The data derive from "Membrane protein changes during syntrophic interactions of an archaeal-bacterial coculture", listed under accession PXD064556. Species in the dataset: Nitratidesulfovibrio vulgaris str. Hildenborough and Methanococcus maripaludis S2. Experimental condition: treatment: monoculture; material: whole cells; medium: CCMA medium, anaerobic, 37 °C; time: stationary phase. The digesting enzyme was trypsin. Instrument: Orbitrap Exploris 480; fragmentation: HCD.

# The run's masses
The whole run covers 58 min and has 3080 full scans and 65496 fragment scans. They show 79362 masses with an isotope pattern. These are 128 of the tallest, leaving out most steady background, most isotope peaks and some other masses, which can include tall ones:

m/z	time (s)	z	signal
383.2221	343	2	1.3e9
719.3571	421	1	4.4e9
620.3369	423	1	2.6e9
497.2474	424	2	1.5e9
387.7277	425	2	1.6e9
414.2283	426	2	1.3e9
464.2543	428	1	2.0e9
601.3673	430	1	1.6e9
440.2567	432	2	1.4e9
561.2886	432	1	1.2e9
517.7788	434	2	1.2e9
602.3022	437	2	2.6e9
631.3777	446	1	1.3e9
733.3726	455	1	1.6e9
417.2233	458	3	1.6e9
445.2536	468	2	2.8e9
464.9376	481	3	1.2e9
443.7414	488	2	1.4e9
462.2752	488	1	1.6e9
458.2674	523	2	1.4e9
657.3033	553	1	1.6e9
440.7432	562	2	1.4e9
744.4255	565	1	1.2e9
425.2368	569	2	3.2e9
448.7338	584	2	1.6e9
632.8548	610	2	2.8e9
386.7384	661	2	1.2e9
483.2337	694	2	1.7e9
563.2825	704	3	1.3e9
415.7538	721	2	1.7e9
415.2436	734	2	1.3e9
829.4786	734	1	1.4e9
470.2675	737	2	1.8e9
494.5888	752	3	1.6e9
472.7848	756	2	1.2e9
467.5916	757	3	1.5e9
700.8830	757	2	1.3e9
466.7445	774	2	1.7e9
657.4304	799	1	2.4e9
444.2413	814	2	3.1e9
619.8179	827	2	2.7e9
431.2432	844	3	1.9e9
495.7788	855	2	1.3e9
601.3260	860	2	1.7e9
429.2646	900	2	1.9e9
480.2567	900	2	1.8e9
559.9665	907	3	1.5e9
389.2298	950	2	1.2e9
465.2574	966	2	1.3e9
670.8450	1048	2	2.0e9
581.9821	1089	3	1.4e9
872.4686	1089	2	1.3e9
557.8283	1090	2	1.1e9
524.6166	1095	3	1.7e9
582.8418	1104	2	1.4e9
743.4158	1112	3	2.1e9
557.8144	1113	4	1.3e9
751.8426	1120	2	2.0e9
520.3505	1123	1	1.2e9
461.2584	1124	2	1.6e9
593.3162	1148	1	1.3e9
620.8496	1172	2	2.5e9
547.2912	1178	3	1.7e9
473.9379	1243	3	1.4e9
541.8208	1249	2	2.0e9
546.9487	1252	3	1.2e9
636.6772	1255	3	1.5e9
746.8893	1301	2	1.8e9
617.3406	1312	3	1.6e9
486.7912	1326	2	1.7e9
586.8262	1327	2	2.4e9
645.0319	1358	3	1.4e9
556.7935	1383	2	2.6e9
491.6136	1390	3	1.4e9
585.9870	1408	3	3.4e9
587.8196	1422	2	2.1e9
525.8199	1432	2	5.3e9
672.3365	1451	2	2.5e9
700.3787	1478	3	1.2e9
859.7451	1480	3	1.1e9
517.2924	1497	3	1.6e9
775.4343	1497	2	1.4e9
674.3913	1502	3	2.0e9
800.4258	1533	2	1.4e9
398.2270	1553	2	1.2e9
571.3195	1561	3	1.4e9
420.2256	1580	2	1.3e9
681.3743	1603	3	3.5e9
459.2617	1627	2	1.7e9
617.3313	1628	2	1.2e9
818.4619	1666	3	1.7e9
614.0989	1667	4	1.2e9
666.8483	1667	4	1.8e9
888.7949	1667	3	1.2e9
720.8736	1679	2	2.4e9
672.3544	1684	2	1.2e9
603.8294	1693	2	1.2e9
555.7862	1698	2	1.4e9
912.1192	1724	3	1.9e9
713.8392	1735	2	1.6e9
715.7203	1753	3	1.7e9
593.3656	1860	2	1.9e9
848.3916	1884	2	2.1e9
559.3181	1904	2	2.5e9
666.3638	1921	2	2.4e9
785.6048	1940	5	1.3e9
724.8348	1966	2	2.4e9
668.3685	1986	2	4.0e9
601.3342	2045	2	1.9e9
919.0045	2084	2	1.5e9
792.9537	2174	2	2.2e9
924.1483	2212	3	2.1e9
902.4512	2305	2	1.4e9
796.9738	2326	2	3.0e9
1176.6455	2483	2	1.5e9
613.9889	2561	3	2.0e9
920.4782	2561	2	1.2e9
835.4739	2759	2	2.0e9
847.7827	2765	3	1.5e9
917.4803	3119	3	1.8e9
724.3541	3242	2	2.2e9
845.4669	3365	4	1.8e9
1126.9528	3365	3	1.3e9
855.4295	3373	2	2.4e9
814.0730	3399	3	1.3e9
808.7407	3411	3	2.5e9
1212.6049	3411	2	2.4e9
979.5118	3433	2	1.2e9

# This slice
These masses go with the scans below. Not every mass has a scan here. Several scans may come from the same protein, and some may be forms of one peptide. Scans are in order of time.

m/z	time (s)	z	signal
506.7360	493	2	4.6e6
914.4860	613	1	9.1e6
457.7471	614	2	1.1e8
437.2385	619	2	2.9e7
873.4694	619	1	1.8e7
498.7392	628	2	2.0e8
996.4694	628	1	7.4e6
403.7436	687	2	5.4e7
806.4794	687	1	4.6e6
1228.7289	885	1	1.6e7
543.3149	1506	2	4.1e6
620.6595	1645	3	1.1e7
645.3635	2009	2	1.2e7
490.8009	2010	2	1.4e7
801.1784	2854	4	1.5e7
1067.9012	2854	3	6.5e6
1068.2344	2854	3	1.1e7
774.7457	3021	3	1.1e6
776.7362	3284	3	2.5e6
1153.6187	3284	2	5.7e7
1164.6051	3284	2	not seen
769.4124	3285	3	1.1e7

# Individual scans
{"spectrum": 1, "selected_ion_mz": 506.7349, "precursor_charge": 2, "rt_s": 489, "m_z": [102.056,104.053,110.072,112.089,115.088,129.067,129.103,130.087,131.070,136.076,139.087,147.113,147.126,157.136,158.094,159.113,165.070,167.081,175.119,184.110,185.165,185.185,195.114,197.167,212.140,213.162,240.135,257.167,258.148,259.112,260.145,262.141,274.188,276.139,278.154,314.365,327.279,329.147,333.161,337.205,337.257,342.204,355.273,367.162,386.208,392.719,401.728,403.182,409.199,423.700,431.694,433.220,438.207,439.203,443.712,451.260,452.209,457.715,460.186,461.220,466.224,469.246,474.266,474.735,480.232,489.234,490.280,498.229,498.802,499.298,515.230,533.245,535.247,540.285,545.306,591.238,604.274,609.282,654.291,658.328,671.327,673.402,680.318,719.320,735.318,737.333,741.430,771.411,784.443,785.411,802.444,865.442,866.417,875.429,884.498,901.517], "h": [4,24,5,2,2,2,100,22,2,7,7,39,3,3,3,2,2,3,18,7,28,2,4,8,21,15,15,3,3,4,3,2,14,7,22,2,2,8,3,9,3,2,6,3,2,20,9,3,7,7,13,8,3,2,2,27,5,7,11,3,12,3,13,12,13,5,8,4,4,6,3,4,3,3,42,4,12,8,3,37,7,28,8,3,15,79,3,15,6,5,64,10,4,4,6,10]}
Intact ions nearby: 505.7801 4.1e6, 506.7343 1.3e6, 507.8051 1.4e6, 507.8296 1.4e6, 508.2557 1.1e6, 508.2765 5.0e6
Call: M[Oxidation]KGAEAMMK [99%]
Fragment annotation: 147.113 is y1 +K, 278.154 is y2 +M, 409.199 is y3 +M, 480.232 is y4 +A, 609.282 is y5 +E, 680.318 is y6 +A, 737.333 is y7 +G, 865.442 is y8 +K, 433.220 is y8 2+, 276.139 is b2 +M[Oxidation]K, 333.161 is b3 +G, 533.245 is b5 +AE, 604.274 is b6 +A, 735.318 is b7 +M, 129.103 is y1-H2O, 130.087 is y1-NH3, 260.145 is y2-H2O, 719.320 is y7-H2O, 212.140 is b2-CH4SO, 259.112 is b2-NH3, 469.246 is b5-CH4SO, 515.230 is b5-H2O, 540.285 is b6-CH4SO, 671.327 is b7-CH4SO, 474.735 is precursor-CH4SO 2+, 498.229 is precursor-NH3 2+, 329.147 is internal GAEA, 386.208 is internal KGAE, 102.056 is imm E, 104.053 is imm M

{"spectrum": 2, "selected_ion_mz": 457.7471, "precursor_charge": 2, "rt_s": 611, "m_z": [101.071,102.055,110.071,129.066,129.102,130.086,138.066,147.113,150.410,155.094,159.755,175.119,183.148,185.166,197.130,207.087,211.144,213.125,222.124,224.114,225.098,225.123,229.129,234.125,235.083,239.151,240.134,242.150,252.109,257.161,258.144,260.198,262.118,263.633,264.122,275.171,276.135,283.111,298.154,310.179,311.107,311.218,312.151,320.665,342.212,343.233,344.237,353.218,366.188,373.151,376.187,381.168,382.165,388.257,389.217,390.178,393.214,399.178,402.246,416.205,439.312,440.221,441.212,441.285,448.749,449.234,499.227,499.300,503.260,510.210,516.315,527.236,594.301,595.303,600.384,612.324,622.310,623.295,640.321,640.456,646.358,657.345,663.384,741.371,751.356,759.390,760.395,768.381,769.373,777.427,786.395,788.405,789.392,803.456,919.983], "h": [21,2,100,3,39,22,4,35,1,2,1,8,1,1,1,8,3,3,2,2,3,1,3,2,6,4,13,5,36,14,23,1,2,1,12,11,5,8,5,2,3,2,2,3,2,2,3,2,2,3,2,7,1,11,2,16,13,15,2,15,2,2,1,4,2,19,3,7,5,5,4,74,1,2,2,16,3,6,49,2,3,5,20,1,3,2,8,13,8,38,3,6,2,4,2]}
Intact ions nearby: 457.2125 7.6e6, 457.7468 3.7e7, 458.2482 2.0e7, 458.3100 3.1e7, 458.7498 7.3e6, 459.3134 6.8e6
Call: HNFQIQK [99%]
Fragment annotation: 147.113 is y1 +K, 275.171 is y2 +Q, 388.257 is y3 +I, 516.315 is y4 +Q, 663.384 is y5 +F, 777.427 is y6 +N, 389.217 is y6 2+, 252.109 is b2 +HN, 399.178 is b3 +F, 527.236 is b4 +Q, 264.122 is b4 2+, 640.321 is b5 +I, 320.665 is b5 2+, 768.381 is b6 +Q, 129.102 is y1-H2O, 130.086 is y1-NH3, 257.161 is y2-H2O, 258.144 is y2-NH3, 646.358 is y5-NH3, 760.395 is y6-NH3, 235.083 is b2-NH3, 381.168 is b3-H2O, 510.210 is b4-NH3, 622.310 is b5-H2O, 623.295 is b5-NH3, 312.151 is b5-NH3 2+, 751.356 is b6-NH3, 224.114 is a2, 612.324 is a5, 449.234 is precursor-NH3 2+, 234.125 is internal NF-CO, 242.150 is internal QI, 262.118 is internal NF, 276.135 is internal FQ, 390.178 is internal NFQ, 503.260 is internal NFQI, 101.071 is imm Q, 110.071 is imm H

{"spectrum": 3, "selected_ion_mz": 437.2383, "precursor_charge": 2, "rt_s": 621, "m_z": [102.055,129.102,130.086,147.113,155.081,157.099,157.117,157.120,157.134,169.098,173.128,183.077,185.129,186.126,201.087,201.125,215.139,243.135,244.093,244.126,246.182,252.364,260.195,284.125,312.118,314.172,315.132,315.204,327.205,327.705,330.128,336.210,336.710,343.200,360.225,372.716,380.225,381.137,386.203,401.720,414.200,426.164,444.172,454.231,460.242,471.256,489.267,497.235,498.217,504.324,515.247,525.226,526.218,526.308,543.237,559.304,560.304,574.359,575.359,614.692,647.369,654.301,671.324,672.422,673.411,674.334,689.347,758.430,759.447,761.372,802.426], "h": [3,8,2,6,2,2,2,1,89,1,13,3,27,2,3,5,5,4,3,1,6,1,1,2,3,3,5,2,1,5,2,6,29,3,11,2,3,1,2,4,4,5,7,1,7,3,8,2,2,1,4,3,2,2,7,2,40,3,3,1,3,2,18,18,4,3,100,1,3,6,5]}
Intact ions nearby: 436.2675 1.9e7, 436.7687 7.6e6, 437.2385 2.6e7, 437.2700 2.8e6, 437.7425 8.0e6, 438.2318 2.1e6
Call: ALEAENVK [99%]
Fragment annotation: 147.113 is y1 +K, 246.182 is y2 +V, 360.225 is y3 +N, 489.267 is y4 +E, 560.304 is y5 +A, 689.347 is y6 +E, 802.426 is y7 +L, 401.720 is y7 2+, 185.129 is b2 +AL, 314.172 is b3 +E, 129.102 is y1-H2O, 130.086 is y1-NH3, 343.200 is y3-NH3, 471.256 is y4-H2O, 157.134 is a2, 183.077 is internal EA-H2O, 201.087 is internal EA, 215.139 is internal LE-CO, 243.135 is internal LE, 244.093 is internal EN, 312.118 is internal EAE-H2O, 315.132 is internal AEN, 330.128 is internal EAE, 414.200 is internal AENV, 444.172 is internal EAEN, 102.055 is imm E

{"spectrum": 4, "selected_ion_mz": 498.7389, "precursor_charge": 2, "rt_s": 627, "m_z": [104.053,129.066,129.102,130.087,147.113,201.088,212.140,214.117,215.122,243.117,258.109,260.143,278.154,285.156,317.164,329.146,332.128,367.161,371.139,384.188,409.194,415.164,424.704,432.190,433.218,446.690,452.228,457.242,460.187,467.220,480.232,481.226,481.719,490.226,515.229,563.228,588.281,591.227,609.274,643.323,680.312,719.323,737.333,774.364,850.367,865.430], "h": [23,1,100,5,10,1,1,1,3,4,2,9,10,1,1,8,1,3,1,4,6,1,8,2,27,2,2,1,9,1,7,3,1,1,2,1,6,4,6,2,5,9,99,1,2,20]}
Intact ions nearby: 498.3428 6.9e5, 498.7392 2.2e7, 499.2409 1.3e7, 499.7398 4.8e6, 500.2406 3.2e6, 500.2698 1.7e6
Relative to scan 1, this peptide measures about 15.99 Da lighter. Recurring here: scan 1's y2, y3, y4, y5, y6, y7, y8 and y8 2+. Moved by the same mass: that scan's b2 to 260.143, b3 to 317.164, b6 to 588.281, b7 to 719.323.
Call: MKGAEAMMK [99%]
Fragment annotation: 147.113 is y1 +K, 278.154 is y2 +M, 409.194 is y3 +M, 480.232 is y4 +A, 609.274 is y5 +E, 680.312 is y6 +A, 737.333 is y7 +G, 865.430 is y8 +K, 433.218 is y8 2+, 260.143 is b2 +MK, 317.164 is b3 +G, 588.281 is b6 +AEA, 719.323 is b7 +M, 850.367 is b8 +M, 129.102 is y1-H2O, 130.087 is y1-NH3, 424.704 is y8-NH3 2+, 243.117 is b2-NH3, 490.226 is precursor-NH3 2+, 129.066 is internal GA, 201.088 is internal AE, 258.109 is internal GAE, 329.146 is internal GAEA, 332.128 is internal EAM, 104.053 is imm M

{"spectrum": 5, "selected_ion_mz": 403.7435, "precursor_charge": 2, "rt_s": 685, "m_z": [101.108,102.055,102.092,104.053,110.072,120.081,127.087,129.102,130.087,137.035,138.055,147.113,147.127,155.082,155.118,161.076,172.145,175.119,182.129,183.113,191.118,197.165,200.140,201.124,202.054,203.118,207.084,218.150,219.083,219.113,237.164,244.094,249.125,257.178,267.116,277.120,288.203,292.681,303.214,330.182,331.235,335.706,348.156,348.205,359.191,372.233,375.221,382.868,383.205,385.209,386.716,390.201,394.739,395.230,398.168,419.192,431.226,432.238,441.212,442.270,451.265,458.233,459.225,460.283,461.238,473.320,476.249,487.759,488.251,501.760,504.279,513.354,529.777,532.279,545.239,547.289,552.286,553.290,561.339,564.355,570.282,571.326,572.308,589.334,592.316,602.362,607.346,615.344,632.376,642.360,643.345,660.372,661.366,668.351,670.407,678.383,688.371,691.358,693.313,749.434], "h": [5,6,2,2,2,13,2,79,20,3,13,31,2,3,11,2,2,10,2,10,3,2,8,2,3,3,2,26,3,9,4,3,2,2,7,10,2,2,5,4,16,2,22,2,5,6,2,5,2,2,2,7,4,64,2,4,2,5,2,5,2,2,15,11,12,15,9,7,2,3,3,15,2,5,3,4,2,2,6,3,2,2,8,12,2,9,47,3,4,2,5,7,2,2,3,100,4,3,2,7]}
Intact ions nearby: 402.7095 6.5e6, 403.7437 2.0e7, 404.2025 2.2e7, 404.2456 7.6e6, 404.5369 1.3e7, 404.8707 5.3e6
Call: KAFEIAK [99%]
Fragment annotation: 147.113 is y1 +K, 218.150 is y2 +A, 331.235 is y3 +I, 607.346 is y5 +FE, 678.383 is y6 +A, 200.140 is b2 +KA, 476.249 is b4 +FE, 589.334 is b5 +I, 660.372 is b6 +A, 129.102 is y1-H2O, 130.087 is y1-NH3, 201.124 is y2-NH3, 442.270 is y4-H2O, 182.129 is b2-H2O, 183.113 is b2-NH3, 330.182 is b3-NH3, 459.225 is b4-NH3, 571.326 is b5-H2O, 572.308 is b5-NH3, 642.360 is b6-H2O, 643.345 is b6-NH3, 101.108 is a1, 172.145 is a2, 561.339 is a5, 632.376 is a6, 394.739 is precursor-H2O 2+, 395.230 is precursor-NH3 2+, 191.118 is internal AF-CO, 219.113 is internal AF, 249.125 is internal FE-CO, 277.120 is internal FE, 348.156 is internal AFE, 390.201 is internal FEI, 461.238 is internal AFEI, 102.055 is imm E, 120.081 is imm F

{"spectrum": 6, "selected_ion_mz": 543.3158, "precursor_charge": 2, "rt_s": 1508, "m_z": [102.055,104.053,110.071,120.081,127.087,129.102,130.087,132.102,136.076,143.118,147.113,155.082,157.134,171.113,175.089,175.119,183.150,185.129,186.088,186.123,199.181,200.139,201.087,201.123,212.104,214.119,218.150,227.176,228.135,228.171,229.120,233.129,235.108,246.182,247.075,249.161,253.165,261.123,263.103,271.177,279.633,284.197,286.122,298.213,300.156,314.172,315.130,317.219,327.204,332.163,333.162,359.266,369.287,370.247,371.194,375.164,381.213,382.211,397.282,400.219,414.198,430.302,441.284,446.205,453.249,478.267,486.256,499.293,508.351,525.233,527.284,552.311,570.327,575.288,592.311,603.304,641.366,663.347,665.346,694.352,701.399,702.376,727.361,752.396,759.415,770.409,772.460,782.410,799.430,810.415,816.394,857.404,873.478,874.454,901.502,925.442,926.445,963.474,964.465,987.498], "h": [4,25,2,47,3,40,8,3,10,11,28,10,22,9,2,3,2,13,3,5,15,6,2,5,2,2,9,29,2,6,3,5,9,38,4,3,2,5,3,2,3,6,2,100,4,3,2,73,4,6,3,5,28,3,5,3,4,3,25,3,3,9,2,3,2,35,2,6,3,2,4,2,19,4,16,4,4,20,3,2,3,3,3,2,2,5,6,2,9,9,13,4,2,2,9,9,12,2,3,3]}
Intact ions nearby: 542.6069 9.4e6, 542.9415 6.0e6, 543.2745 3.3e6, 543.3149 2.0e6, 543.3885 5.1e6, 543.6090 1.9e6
Call: no reliable match

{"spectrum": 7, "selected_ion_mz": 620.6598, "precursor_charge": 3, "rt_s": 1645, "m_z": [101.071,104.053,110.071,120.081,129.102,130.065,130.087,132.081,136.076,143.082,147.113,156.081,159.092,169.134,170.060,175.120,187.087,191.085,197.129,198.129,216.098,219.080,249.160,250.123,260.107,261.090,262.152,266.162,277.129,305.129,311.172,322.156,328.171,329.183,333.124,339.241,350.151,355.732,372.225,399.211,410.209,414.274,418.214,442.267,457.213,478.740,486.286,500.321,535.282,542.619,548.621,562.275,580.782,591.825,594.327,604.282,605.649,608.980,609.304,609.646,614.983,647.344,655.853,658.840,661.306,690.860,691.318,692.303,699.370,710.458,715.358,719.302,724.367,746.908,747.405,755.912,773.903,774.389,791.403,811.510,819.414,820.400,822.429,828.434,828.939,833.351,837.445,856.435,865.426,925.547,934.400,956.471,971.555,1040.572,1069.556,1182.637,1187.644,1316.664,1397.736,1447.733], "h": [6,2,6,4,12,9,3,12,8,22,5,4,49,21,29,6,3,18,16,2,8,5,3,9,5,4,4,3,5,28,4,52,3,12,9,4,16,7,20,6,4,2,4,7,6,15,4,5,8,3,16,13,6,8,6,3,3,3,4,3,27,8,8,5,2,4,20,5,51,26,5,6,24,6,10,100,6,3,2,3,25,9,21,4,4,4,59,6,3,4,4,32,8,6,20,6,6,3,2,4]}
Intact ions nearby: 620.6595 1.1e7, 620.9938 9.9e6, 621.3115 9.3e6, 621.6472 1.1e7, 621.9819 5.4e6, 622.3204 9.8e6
Call: SLPVM[Oxidation]EFDNTPIKPQK [50%]; else SLP[Oxidation]VMEFDNTPIKPQK [40%]
Fragment annotation (top candidate): 147.113 is y1 +K, 372.225 is y3 +PQ, 500.321 is y4 +K, 710.458 is y6 +PI, 355.732 is y6 2+, 811.510 is y7 +T, 925.547 is y8 +N, 1040.572 is y9 +D, 1187.644 is y10 +F, 594.327 is y10 2+, 658.840 is y11 2+ +E, 820.400 is b7, 129.102 is y1-H2O, 130.087 is y1-NH3, 614.983 is precursor-NH3 3+, 101.071 is imm Q, 104.053 is imm M, 120.081 is imm F

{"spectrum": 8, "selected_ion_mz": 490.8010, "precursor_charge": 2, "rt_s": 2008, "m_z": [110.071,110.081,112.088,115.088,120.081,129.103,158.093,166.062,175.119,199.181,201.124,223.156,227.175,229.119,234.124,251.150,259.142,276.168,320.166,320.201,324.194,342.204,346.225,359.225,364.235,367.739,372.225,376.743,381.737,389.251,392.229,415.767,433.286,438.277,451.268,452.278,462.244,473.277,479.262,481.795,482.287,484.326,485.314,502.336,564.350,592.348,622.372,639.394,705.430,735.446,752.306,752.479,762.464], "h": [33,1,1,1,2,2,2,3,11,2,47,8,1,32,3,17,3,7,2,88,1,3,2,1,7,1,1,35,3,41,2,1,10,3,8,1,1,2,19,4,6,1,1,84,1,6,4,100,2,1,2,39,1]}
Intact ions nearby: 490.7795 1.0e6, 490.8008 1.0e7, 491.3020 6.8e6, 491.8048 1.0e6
Call: DLLHILTR [99%]
Fragment annotation: 175.119 is y1 +R, 276.168 is y2 +T, 389.251 is y3 +L, 502.336 is y4 +I, 639.394 is y5 +H, 320.201 is y5 2+, 752.479 is y6 +L, 376.743 is y6 2+, 433.286 is y7 2+ +L, 229.119 is b2 +DL, 342.204 is b3 +L, 479.262 is b4 +H, 592.348 is b5 +I, 705.430 is b6 +L, 158.093 is y1-NH3, 259.142 is y2-NH3, 372.225 is y3-NH3, 484.326 is y4-H2O, 485.314 is y4-NH3, 622.372 is y5-NH3, 735.446 is y6-NH3, 367.739 is y6-H2O 2+, 324.194 is b3-H2O, 201.124 is a2, 451.268 is a4, 564.350 is a5, 481.795 is precursor-H2O 2+, 482.287 is precursor-NH3 2+, 199.181 is internal LL-CO, 223.156 is internal LH-CO, 227.175 is internal LL, 251.150 is internal LH, 364.235 is internal LLH, 110.071 is imm H, 112.088 is imm R-NH3

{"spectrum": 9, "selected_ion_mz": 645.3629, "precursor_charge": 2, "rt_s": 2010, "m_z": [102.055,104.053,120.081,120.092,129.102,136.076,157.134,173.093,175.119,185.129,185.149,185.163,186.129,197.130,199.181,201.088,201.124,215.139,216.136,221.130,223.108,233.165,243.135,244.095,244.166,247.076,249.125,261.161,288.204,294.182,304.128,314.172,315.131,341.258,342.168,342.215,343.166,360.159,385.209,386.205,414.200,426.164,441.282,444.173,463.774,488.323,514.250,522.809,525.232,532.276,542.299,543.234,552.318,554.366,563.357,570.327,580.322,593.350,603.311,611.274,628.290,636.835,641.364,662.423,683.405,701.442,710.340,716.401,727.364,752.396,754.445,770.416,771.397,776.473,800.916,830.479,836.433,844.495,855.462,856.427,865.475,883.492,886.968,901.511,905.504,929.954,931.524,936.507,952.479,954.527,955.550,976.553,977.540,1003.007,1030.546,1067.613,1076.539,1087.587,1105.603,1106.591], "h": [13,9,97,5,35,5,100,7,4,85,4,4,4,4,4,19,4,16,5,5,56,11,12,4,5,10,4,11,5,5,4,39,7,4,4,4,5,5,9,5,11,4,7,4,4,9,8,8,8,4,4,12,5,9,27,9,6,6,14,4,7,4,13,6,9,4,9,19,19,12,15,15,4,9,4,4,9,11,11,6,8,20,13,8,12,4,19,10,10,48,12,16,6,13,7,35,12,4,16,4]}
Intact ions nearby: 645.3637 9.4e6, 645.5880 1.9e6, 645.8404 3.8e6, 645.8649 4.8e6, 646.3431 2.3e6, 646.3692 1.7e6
Against scan 3, the neutral mass is about 416.25 Da heavier. The peaks in common include that scan's b2 and b3. Moved by the same mass: scan 3's y1 to 563.357 (y5 here), y2 to 662.423 (y6 here), y3 to 776.473 (y7 here), y4 to 905.504 (y8 here), y5 to 976.553 (y9 here).
Call: ALEAENVKVLFG [99%]
Fragment annotation: 223.108 is y2 +FG, 563.357 is y5 +KVL, 662.423 is y6 +V, 776.473 is y7 +N, 905.504 is y8 +E, 976.553 is y9 +A, 1105.603 is y10 +E, 185.129 is b2 +AL, 314.172 is b3 +E, 385.209 is b4 +A, 514.250 is b5 +E, 628.290 is b6 +N, 727.364 is b7 +V, 855.462 is b8 +K, 954.527 is b9 +V, 1067.613 is b10 +L, 1087.587 is y10-H2O, 611.274 is b6-NH3, 710.340 is b7-NH3, 936.507 is b9-H2O, 157.134 is a2, 173.093 is internal EA-CO, 201.088 is internal EA, 215.139 is internal LE-CO, 233.165 is internal LF-CO, 243.135 is internal LE, 244.095 is internal EN, 261.161 is internal LF, 315.131 is internal AEN, 341.258 is internal KVL, 342.215 is internal NVK, 414.200 is internal AENV, 441.282 is internal NVKV, 444.173 is internal EAEN, 488.323 is internal KVLF, 102.055 is imm E, 120.081 is imm F

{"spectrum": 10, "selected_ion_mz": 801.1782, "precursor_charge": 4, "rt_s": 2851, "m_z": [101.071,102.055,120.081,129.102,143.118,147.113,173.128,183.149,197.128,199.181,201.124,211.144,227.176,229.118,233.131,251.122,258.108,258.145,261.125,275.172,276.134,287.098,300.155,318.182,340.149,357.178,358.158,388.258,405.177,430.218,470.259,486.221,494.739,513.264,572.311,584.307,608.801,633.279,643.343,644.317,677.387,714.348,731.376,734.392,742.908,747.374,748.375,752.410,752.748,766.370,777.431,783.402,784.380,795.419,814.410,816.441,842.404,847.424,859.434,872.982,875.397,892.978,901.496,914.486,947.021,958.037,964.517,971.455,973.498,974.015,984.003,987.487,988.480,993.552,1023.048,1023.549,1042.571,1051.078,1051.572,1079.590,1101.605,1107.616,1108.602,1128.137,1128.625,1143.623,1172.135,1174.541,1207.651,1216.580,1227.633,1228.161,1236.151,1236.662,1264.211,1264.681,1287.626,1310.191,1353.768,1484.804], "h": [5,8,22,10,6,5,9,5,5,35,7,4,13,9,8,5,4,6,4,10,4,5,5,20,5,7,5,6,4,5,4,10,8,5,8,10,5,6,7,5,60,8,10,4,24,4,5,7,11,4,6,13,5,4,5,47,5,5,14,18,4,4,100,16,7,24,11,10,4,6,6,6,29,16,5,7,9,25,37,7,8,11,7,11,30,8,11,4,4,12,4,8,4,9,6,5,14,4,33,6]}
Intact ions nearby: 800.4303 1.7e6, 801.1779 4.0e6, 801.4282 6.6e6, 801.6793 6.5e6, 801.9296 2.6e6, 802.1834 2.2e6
Compared with scan 2, this peptide measures about 2287.20 Da heavier. Recurring here: scan 2's y1, y2, y3 and y6.
Call: LIGNDAFQEIDALGIFMPITKHNFQIQK [99%]
Fragment annotation: 147.113 is y1 +K, 275.172 is y2 +Q, 388.258 is y3 +I, 777.431 is y6 +NFQ, 914.486 is y7 +H, 1042.571 is y8 +K, 1143.623 is y9 +T, 572.311 is y9 2+, 1353.768 is y11 +PI, 677.387 is y11 2+, 1484.804 is y12 +M, 742.908 is y12 2+, 816.441 is y13 2+ +F, 872.982 is y14 2+ +I, 901.496 is y15 2+ +G, 958.037 is y16 2+ +L, 993.552 is y17 2+ +A, 1051.078 is y18 2+ +D, 1107.616 is y19 2+ +I, 1172.135 is y20 2+ +E, 1236.151 is y21 2+ +Q, 973.498 is y25 3+, 227.176 is b2 +LI, 513.264 is b5 +GND, 584.307 is b6 +A, 731.376 is b7 +F, 859.434 is b8 +Q, 988.480 is b9 +E, 1216.580 is b11 +ID, 1287.626 is b12 +A, 129.102 is y1-H2O, 258.145 is y2-NH3, 734.392 is y12-NH3 2+, 892.978 is y15-NH3 2+, 1227.633 is y21-NH3 2+, 714.348 is b7-NH3, 842.404 is b8-NH3, 971.455 is b9-NH3, 199.181 is a2, 183.149 is internal PI-CO, 201.124 is internal ID-CO, 211.144 is internal PI, 229.118 is internal ID, 258.108 is internal QE, 276.134 is internal FQ, 287.098 is internal GND, 300.155 is internal IDA, 318.182 is internal GIF, 357.178 is internal DALG, 405.177 is internal FQE, 486.221 is internal QEID, 101.071 is imm Q, 102.055 is imm E, 120.081 is imm F, 1051.572 is y18 2+ isotope, 1236.662 is y21 2+ isotope

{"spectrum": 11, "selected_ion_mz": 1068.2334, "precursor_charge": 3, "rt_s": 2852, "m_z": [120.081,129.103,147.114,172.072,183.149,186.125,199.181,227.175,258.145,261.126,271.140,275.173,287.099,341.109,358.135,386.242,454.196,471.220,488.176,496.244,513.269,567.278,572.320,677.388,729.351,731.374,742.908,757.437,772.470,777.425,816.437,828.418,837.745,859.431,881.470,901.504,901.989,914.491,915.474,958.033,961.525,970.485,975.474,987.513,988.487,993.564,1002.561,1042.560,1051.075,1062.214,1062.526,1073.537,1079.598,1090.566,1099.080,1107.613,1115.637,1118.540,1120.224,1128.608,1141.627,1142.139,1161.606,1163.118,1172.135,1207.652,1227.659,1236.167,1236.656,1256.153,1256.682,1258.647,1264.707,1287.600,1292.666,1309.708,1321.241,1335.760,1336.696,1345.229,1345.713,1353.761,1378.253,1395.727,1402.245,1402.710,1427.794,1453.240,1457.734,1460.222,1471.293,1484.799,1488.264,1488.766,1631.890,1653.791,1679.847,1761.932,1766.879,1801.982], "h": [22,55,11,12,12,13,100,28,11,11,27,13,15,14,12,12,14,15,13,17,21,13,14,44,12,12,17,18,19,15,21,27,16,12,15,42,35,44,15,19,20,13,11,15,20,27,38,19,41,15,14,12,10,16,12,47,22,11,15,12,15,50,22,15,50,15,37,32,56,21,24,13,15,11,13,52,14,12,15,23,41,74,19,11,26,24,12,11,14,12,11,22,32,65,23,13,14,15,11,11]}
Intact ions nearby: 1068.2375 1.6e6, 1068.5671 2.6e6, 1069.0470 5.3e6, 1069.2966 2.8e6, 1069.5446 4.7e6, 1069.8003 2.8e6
Call: LIGNDAFQEIDALGIFMPITKHNFQIQK with an M+1 precursor [99%]
Fragment annotation: 147.114 is y1 +K, 275.173 is y2 +Q, 777.425 is y6, 914.491 is y7 +H, 1042.560 is y8 +K, 572.320 is y9 2+ +T, 1353.761 is y11 +PI, 677.388 is y11 2+, 1484.799 is y12 +M, 742.908 is y12 2+, 1631.890 is y13 +F, 816.437 is y13 2+, 1801.982 is y15 +GI, 901.504 is y15 2+, 958.033 is y16 2+ +L, 993.564 is y17 2+ +A, 1051.075 is y18 2+ +D, 1107.613 is y19 2+ +I, 1172.135 is y20 2+ +E, 1236.167 is y21 2+ +Q, 1309.708 is y22 2+ +F, 1345.229 is y23 2+ +A, 1402.710 is y24 2+ +D, 1488.264 is y26 2+ +GN, 227.175 is b2 +LI, 513.269 is b5 +GND, 731.374 is b7 +AF, 859.431 is b8 +Q, 988.487 is b9 +E, 1287.600 is b12 +IDA, 1457.734 is b14 +LG, 129.103 is y1-H2O, 258.145 is y2-NH3, 1335.760 is y11-H2O, 1099.080 is y19-NH3 2+, 1163.118 is y20-H2O 2+, 1227.659 is y21-NH3 2+, 1336.696 is y23-NH3 2+, 496.244 is b5-NH3, 567.278 is b6-NH3, 199.181 is a2, 1062.214 is precursor-NH3 3+, 172.072 is internal GN, 287.099 is internal GND, 358.135 is internal GNDA, 120.081 is imm F, 1488.766 is y26 2+ isotope

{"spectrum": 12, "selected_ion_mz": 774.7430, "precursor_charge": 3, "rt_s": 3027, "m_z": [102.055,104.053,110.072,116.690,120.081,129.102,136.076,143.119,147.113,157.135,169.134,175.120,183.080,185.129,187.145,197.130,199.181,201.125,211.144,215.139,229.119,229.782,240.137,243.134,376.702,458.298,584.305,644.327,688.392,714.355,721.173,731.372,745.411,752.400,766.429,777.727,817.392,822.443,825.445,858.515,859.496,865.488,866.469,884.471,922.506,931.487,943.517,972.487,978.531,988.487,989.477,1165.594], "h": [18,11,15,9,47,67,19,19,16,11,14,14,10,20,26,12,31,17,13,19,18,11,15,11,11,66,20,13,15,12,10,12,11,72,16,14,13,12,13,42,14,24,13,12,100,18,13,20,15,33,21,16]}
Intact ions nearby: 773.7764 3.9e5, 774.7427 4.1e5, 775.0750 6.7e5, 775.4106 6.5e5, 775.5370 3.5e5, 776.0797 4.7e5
Relative to scan 10, the neutral mass is about 879.48 Da lighter. Recurring here: that scan's b6, b7 and y1. Shifted by that mass, divided by the ion's charge: scan 10's y13 2+ to 376.702 (y6 2+ here).
Call: LIGNDAFQEIDALGIFM[Oxidation]PITK [90%]
Fragment annotation: 147.113 is y1 +K, 458.298 is y4 +PIT, 752.400 is y6 +FM[Oxidation], 376.702 is y6 2+, 865.488 is y7 +I, 922.506 is y8 +G, 584.305 is b6, 731.372 is b7 +F, 129.102 is y1-H2O, 858.515 is y8-CH4SO, 199.181 is a2, 157.135 is internal AL-CO, 185.129 is internal AL, 187.145 is internal IT-CO, 197.130 is internal IT-H2O, 201.125 is internal ID-CO, 211.144 is internal PI, 215.139 is internal IT, 229.119 is internal ID, 243.134 is internal EI, 102.055 is imm E, 104.053 is imm M, 120.081 is imm F

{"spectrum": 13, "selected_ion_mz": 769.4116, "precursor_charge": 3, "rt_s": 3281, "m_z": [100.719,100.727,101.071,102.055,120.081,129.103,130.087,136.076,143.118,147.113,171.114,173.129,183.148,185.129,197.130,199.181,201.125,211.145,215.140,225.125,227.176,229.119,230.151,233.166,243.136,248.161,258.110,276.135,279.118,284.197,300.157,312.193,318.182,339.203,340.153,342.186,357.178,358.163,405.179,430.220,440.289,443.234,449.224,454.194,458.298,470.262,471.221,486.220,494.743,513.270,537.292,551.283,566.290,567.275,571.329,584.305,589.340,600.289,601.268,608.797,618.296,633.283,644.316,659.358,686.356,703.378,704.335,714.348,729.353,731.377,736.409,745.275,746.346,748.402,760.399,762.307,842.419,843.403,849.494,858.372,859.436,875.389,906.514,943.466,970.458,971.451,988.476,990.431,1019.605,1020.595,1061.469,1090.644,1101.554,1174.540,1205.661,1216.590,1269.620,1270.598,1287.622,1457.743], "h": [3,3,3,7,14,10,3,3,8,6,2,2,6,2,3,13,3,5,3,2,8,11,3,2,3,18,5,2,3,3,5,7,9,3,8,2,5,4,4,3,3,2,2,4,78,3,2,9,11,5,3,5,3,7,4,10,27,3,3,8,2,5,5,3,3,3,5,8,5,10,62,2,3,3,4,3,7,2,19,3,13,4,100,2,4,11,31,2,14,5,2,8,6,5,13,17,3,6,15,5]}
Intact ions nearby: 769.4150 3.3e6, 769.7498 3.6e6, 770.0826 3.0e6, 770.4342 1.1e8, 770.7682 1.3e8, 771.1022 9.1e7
Relative to scan 12, this peptide measures about 15.99 Da lighter. Shared peaks include that scan's b6, b7, y1 and y4. Shifted by that mass: scan 12's y6 to 736.409, y7 to 849.494, y8 to 906.514.
Call: LIGNDAFQEIDALGIFMPITK [99%]
Fragment annotation: 147.113 is y1 +K, 248.161 is y2 +T, 458.298 is y4 +PI, 589.340 is y5 +M, 736.409 is y6 +F, 849.494 is y7 +I, 906.514 is y8 +G, 1019.605 is y9 +L, 1090.644 is y10 +A, 1205.661 is y11 +D, 227.176 is b2 +LI, 284.197 is b3 +G, 513.270 is b5 +ND, 584.305 is b6 +A, 731.377 is b7 +F, 859.436 is b8 +Q, 988.476 is b9 +E, 1101.554 is b10 +I, 1216.590 is b11 +D, 1287.622 is b12 +A, 1457.743 is b14 +LG, 129.103 is y1-H2O, 130.087 is y1-NH3, 230.151 is y2-H2O, 440.289 is y4-H2O, 571.329 is y5-H2O, 566.290 is b6-H2O, 567.275 is b6-NH3, 714.348 is b7-NH3, 970.458 is b9-H2O, 971.451 is b9-NH3, 1269.620 is b12-H2O, 1270.598 is b12-NH3, 199.181 is a2, 703.378 is a7, 143.118 is internal IG-CO, 171.114 is internal IG, 183.148 is internal PI-CO, 185.129 is internal AL, 197.130 is internal IT-H2O, 201.125 is internal ID-CO, 211.145 is internal PI, 215.140 is internal IT, 225.125 is internal EI-H2O, 229.119 is internal ID, 243.136 is internal EI, 258.110 is internal QE, 276.135 is internal FQ, 279.118 is internal FM, 300.157 is internal IDA, 312.193 is internal PIT, 318.182 is internal GIF, 340.153 is internal EID-H2O, 342.186 is internal MPI, 357.178 is internal DALG, 358.163 is internal EID, 405.179 is internal FQE, 443.234 is internal MPIT, 449.224 is internal GIFM, 486.220 is internal QEID, 101.071 is imm Q, 102.055 is imm E, 120.081 is imm F

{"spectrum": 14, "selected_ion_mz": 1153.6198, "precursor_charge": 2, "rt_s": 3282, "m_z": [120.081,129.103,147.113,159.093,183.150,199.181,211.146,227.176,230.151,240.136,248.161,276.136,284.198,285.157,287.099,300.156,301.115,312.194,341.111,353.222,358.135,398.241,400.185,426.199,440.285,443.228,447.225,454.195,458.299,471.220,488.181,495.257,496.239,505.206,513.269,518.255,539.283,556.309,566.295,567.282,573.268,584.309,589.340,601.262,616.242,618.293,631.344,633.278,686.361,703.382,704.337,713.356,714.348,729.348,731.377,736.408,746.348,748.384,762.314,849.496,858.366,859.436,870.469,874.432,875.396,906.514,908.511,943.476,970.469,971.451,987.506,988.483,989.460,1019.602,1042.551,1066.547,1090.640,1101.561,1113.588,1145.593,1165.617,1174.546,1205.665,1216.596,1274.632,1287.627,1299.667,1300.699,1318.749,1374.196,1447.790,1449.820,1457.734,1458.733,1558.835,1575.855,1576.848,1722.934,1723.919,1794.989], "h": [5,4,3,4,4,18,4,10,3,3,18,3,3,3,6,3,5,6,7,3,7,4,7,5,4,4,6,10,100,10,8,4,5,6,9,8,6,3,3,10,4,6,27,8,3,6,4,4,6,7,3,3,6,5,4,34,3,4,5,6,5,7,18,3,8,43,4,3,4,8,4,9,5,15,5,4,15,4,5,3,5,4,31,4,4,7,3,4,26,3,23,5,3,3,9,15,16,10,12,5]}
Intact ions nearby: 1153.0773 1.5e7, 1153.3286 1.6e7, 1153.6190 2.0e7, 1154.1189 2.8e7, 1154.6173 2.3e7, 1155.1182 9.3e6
The same neutral mass as scan 13, at another charge and at about the same time. The peaks in common include scan 13's y4, y5, y6, y7, y8, y9, y10 and y11.
Call: LIGNDAFQEIDALGIFMPITK [99%]
Fragment annotation: 147.113 is y1 +K, 248.161 is y2 +T, 458.299 is y4 +PI, 589.340 is y5 +M, 736.408 is y6 +F, 849.496 is y7 +I, 906.514 is y8 +G, 1019.602 is y9 +L, 1090.640 is y10 +A, 1205.665 is y11 +D, 1318.749 is y12 +I, 1447.790 is y13 +E, 1575.855 is y14 +Q, 1722.934 is y15 +F, 227.176 is b2 +LI, 284.198 is b3 +G, 398.241 is b4 +N, 513.269 is b5 +D, 584.309 is b6 +A, 731.377 is b7 +F, 859.436 is b8 +Q, 988.483 is b9 +E, 1101.561 is b10 +I, 1216.596 is b11 +D, 1287.627 is b12 +A, 1457.734 is b14 +LG, 129.103 is y1-H2O, 230.151 is y2-H2O, 440.285 is y4-H2O, 1558.835 is y14-NH3, 495.257 is b5-H2O, 496.239 is b5-NH3, 566.295 is b6-H2O, 567.282 is b6-NH3, 713.356 is b7-H2O, 714.348 is b7-NH3, 970.469 is b9-H2O, 971.451 is b9-NH3, 199.181 is a2, 556.309 is a6, 703.382 is a7, 183.150 is internal PI-CO, 211.146 is internal PI, 276.136 is internal FQ, 285.157 is internal IGN, 287.099 is internal GND, 300.156 is internal IDA, 301.115 is internal NDA, 312.194 is internal PIT, 358.135 is internal GNDA, 400.185 is internal IGND, 120.081 is imm F, 1458.733 is b14 isotope, 1576.848 is y14 isotope

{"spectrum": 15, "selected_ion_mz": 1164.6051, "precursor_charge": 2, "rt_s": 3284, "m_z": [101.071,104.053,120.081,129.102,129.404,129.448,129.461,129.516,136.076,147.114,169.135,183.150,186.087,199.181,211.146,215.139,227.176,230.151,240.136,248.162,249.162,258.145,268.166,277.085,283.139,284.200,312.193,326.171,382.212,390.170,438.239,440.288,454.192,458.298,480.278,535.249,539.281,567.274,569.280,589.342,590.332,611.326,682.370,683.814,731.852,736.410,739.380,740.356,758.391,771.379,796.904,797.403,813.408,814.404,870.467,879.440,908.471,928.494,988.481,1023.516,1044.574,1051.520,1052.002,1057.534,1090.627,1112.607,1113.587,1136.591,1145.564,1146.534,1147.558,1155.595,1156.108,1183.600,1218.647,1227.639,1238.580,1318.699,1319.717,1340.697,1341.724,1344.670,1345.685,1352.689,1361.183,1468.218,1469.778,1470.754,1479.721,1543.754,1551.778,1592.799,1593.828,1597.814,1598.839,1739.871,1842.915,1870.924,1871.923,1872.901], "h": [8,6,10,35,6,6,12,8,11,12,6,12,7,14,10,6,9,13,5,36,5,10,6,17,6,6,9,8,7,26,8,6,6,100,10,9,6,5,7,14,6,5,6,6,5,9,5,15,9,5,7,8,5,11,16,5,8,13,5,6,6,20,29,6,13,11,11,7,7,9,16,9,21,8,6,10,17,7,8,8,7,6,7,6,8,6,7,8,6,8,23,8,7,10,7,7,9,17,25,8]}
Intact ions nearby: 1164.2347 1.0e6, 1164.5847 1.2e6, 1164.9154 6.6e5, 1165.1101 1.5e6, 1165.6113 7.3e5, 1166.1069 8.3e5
Relative to scan 14, this peptide measures about 21.97 Da heavier. Shared peaks include that scan's b3, b9, y1, y2, y4, y5, y6 and y10. Moved by the same mass: that scan's b11 to 1238.580, b14 to 1479.721, y11 to 1227.639, y13 to 1469.778, y14 to 1597.814.
Call: LIGNDAFQEIDALGIFMPITK and a sodium ion in place of a proton (+21.982 Da), position not fixed by the fragments [90%]
Fragment annotation: 147.114 is y1 +K, 248.162 is y2 +T, 458.298 is y4 +PI, 589.342 is y5 +M, 736.410 is y6 +F, 1090.627 is y10, 1227.639 is y11 +D[Cation:Na], 1469.778 is y13 +EI, 1597.814 is y14 +Q, 908.471 is y16 2+ +AF, 1051.520 is y19 2+ +GND, 227.176 is b2 +LI, 284.200 is b3 +G, 988.481 is b9, 1238.580 is b11 +ID[Cation:Na], 1479.721 is b14 +ALG, 1592.799 is b15 +I, 1739.871 is b16 +F, 1870.924 is b17 +M, 129.102 is y1-H2O, 230.151 is y2-H2O, 440.288 is y4-H2O, 567.274 is b6-NH3, 199.181 is a2, 1842.915 is a17, 1155.595 is precursor-H2O 2+, 1156.108 is precursor-NH3 2+, 312.193 is internal PIT, 101.071 is imm Q, 104.053 is imm M, 120.081 is imm F, 1871.923 is b17 isotope

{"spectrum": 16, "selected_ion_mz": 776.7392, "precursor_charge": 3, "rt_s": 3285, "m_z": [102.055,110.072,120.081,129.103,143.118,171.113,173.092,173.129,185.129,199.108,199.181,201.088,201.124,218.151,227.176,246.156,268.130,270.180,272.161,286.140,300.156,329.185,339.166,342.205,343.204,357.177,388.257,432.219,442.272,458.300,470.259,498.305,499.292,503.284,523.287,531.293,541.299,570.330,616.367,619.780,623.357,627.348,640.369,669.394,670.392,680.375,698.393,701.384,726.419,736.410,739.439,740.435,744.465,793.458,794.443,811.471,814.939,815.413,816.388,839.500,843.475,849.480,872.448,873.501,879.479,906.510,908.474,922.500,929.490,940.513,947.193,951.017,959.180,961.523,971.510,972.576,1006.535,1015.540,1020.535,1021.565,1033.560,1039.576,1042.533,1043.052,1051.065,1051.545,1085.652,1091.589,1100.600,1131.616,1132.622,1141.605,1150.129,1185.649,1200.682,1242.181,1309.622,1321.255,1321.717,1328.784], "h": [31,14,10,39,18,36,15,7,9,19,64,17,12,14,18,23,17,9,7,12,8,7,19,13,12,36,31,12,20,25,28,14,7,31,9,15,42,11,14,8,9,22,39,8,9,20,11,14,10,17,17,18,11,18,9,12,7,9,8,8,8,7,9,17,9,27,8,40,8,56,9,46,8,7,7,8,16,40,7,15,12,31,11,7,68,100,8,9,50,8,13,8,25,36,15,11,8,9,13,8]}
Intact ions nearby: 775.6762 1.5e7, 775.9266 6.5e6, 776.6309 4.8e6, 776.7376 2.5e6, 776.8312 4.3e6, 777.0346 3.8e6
Call: LIGNDAFQEIDALGIFMPITK with a sodium ion in place of a proton (+21.982 Da) (unlocalised) [40%]; else something else [60%]
Fragment annotation: 458.300 is y4, 736.410 is y6 +FM, 849.480 is y7 +I, 906.510 is y8 +G, 908.474 is y16 2+, 227.176 is b2 +LI, 1309.622 is b12, 129.103 is y1-H2O, 199.181 is a2, 120.081 is imm F

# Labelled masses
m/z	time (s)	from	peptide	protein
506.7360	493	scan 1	M[Oxidation]KGAEAMMK	ilvB
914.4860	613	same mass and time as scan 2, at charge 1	HNFQIQK	ilvB
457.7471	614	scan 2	HNFQIQK	ilvB
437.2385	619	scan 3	ALEAENVK	ilvB
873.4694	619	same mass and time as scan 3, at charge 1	ALEAENVK	ilvB
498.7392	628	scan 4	MKGAEAMMK	ilvB
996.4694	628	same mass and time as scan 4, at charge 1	MKGAEAMMK	ilvB
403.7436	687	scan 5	KAFEIAK	ilvB
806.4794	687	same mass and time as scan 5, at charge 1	KAFEIAK	ilvB
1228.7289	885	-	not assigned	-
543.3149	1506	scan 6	not assigned	-
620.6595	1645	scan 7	SLPVM[Oxidation]EFDNTPIKPQK (site uncertain)	a variant or close relative of ilvB
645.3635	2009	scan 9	ALEAENVKVLFG	ilvB
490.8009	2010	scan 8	DLLHILTR	ilvB
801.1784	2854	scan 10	LIGNDAFQEIDALGIFMPITKHNFQIQK	ilvB
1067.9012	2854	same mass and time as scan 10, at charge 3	LIGNDAFQEIDALGIFMPITKHNFQIQK	ilvB
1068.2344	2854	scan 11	LIGNDAFQEIDALGIFMPITKHNFQIQK with an M+1 precursor	ilvB
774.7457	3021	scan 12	LIGNDAFQEIDALGIFM[Oxidation]PITK	ilvB
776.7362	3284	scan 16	LIGNDAFQEIDALGIFMPITK + a sodium ion in place of a proton (+21.982 Da) (site open) (only a guess)	ilvB, if the peptide is right
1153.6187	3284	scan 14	LIGNDAFQEIDALGIFMPITK	ilvB
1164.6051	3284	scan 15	LIGNDAFQEIDALGIFMPITK with a sodium ion in place of a proton (+21.982 Da); the site is not settled	ilvB
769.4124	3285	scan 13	LIGNDAFQEIDALGIFMPITK	ilvB

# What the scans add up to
- Scans 1, 2, 3, 4, 5, 7, 8, 9, 10, 11, 12, 13, 14 and 15: 9 peptides of Acetolactate synthase (ilvB, Q6LZH8) or of its close relatives. Scan 16 may belong here too.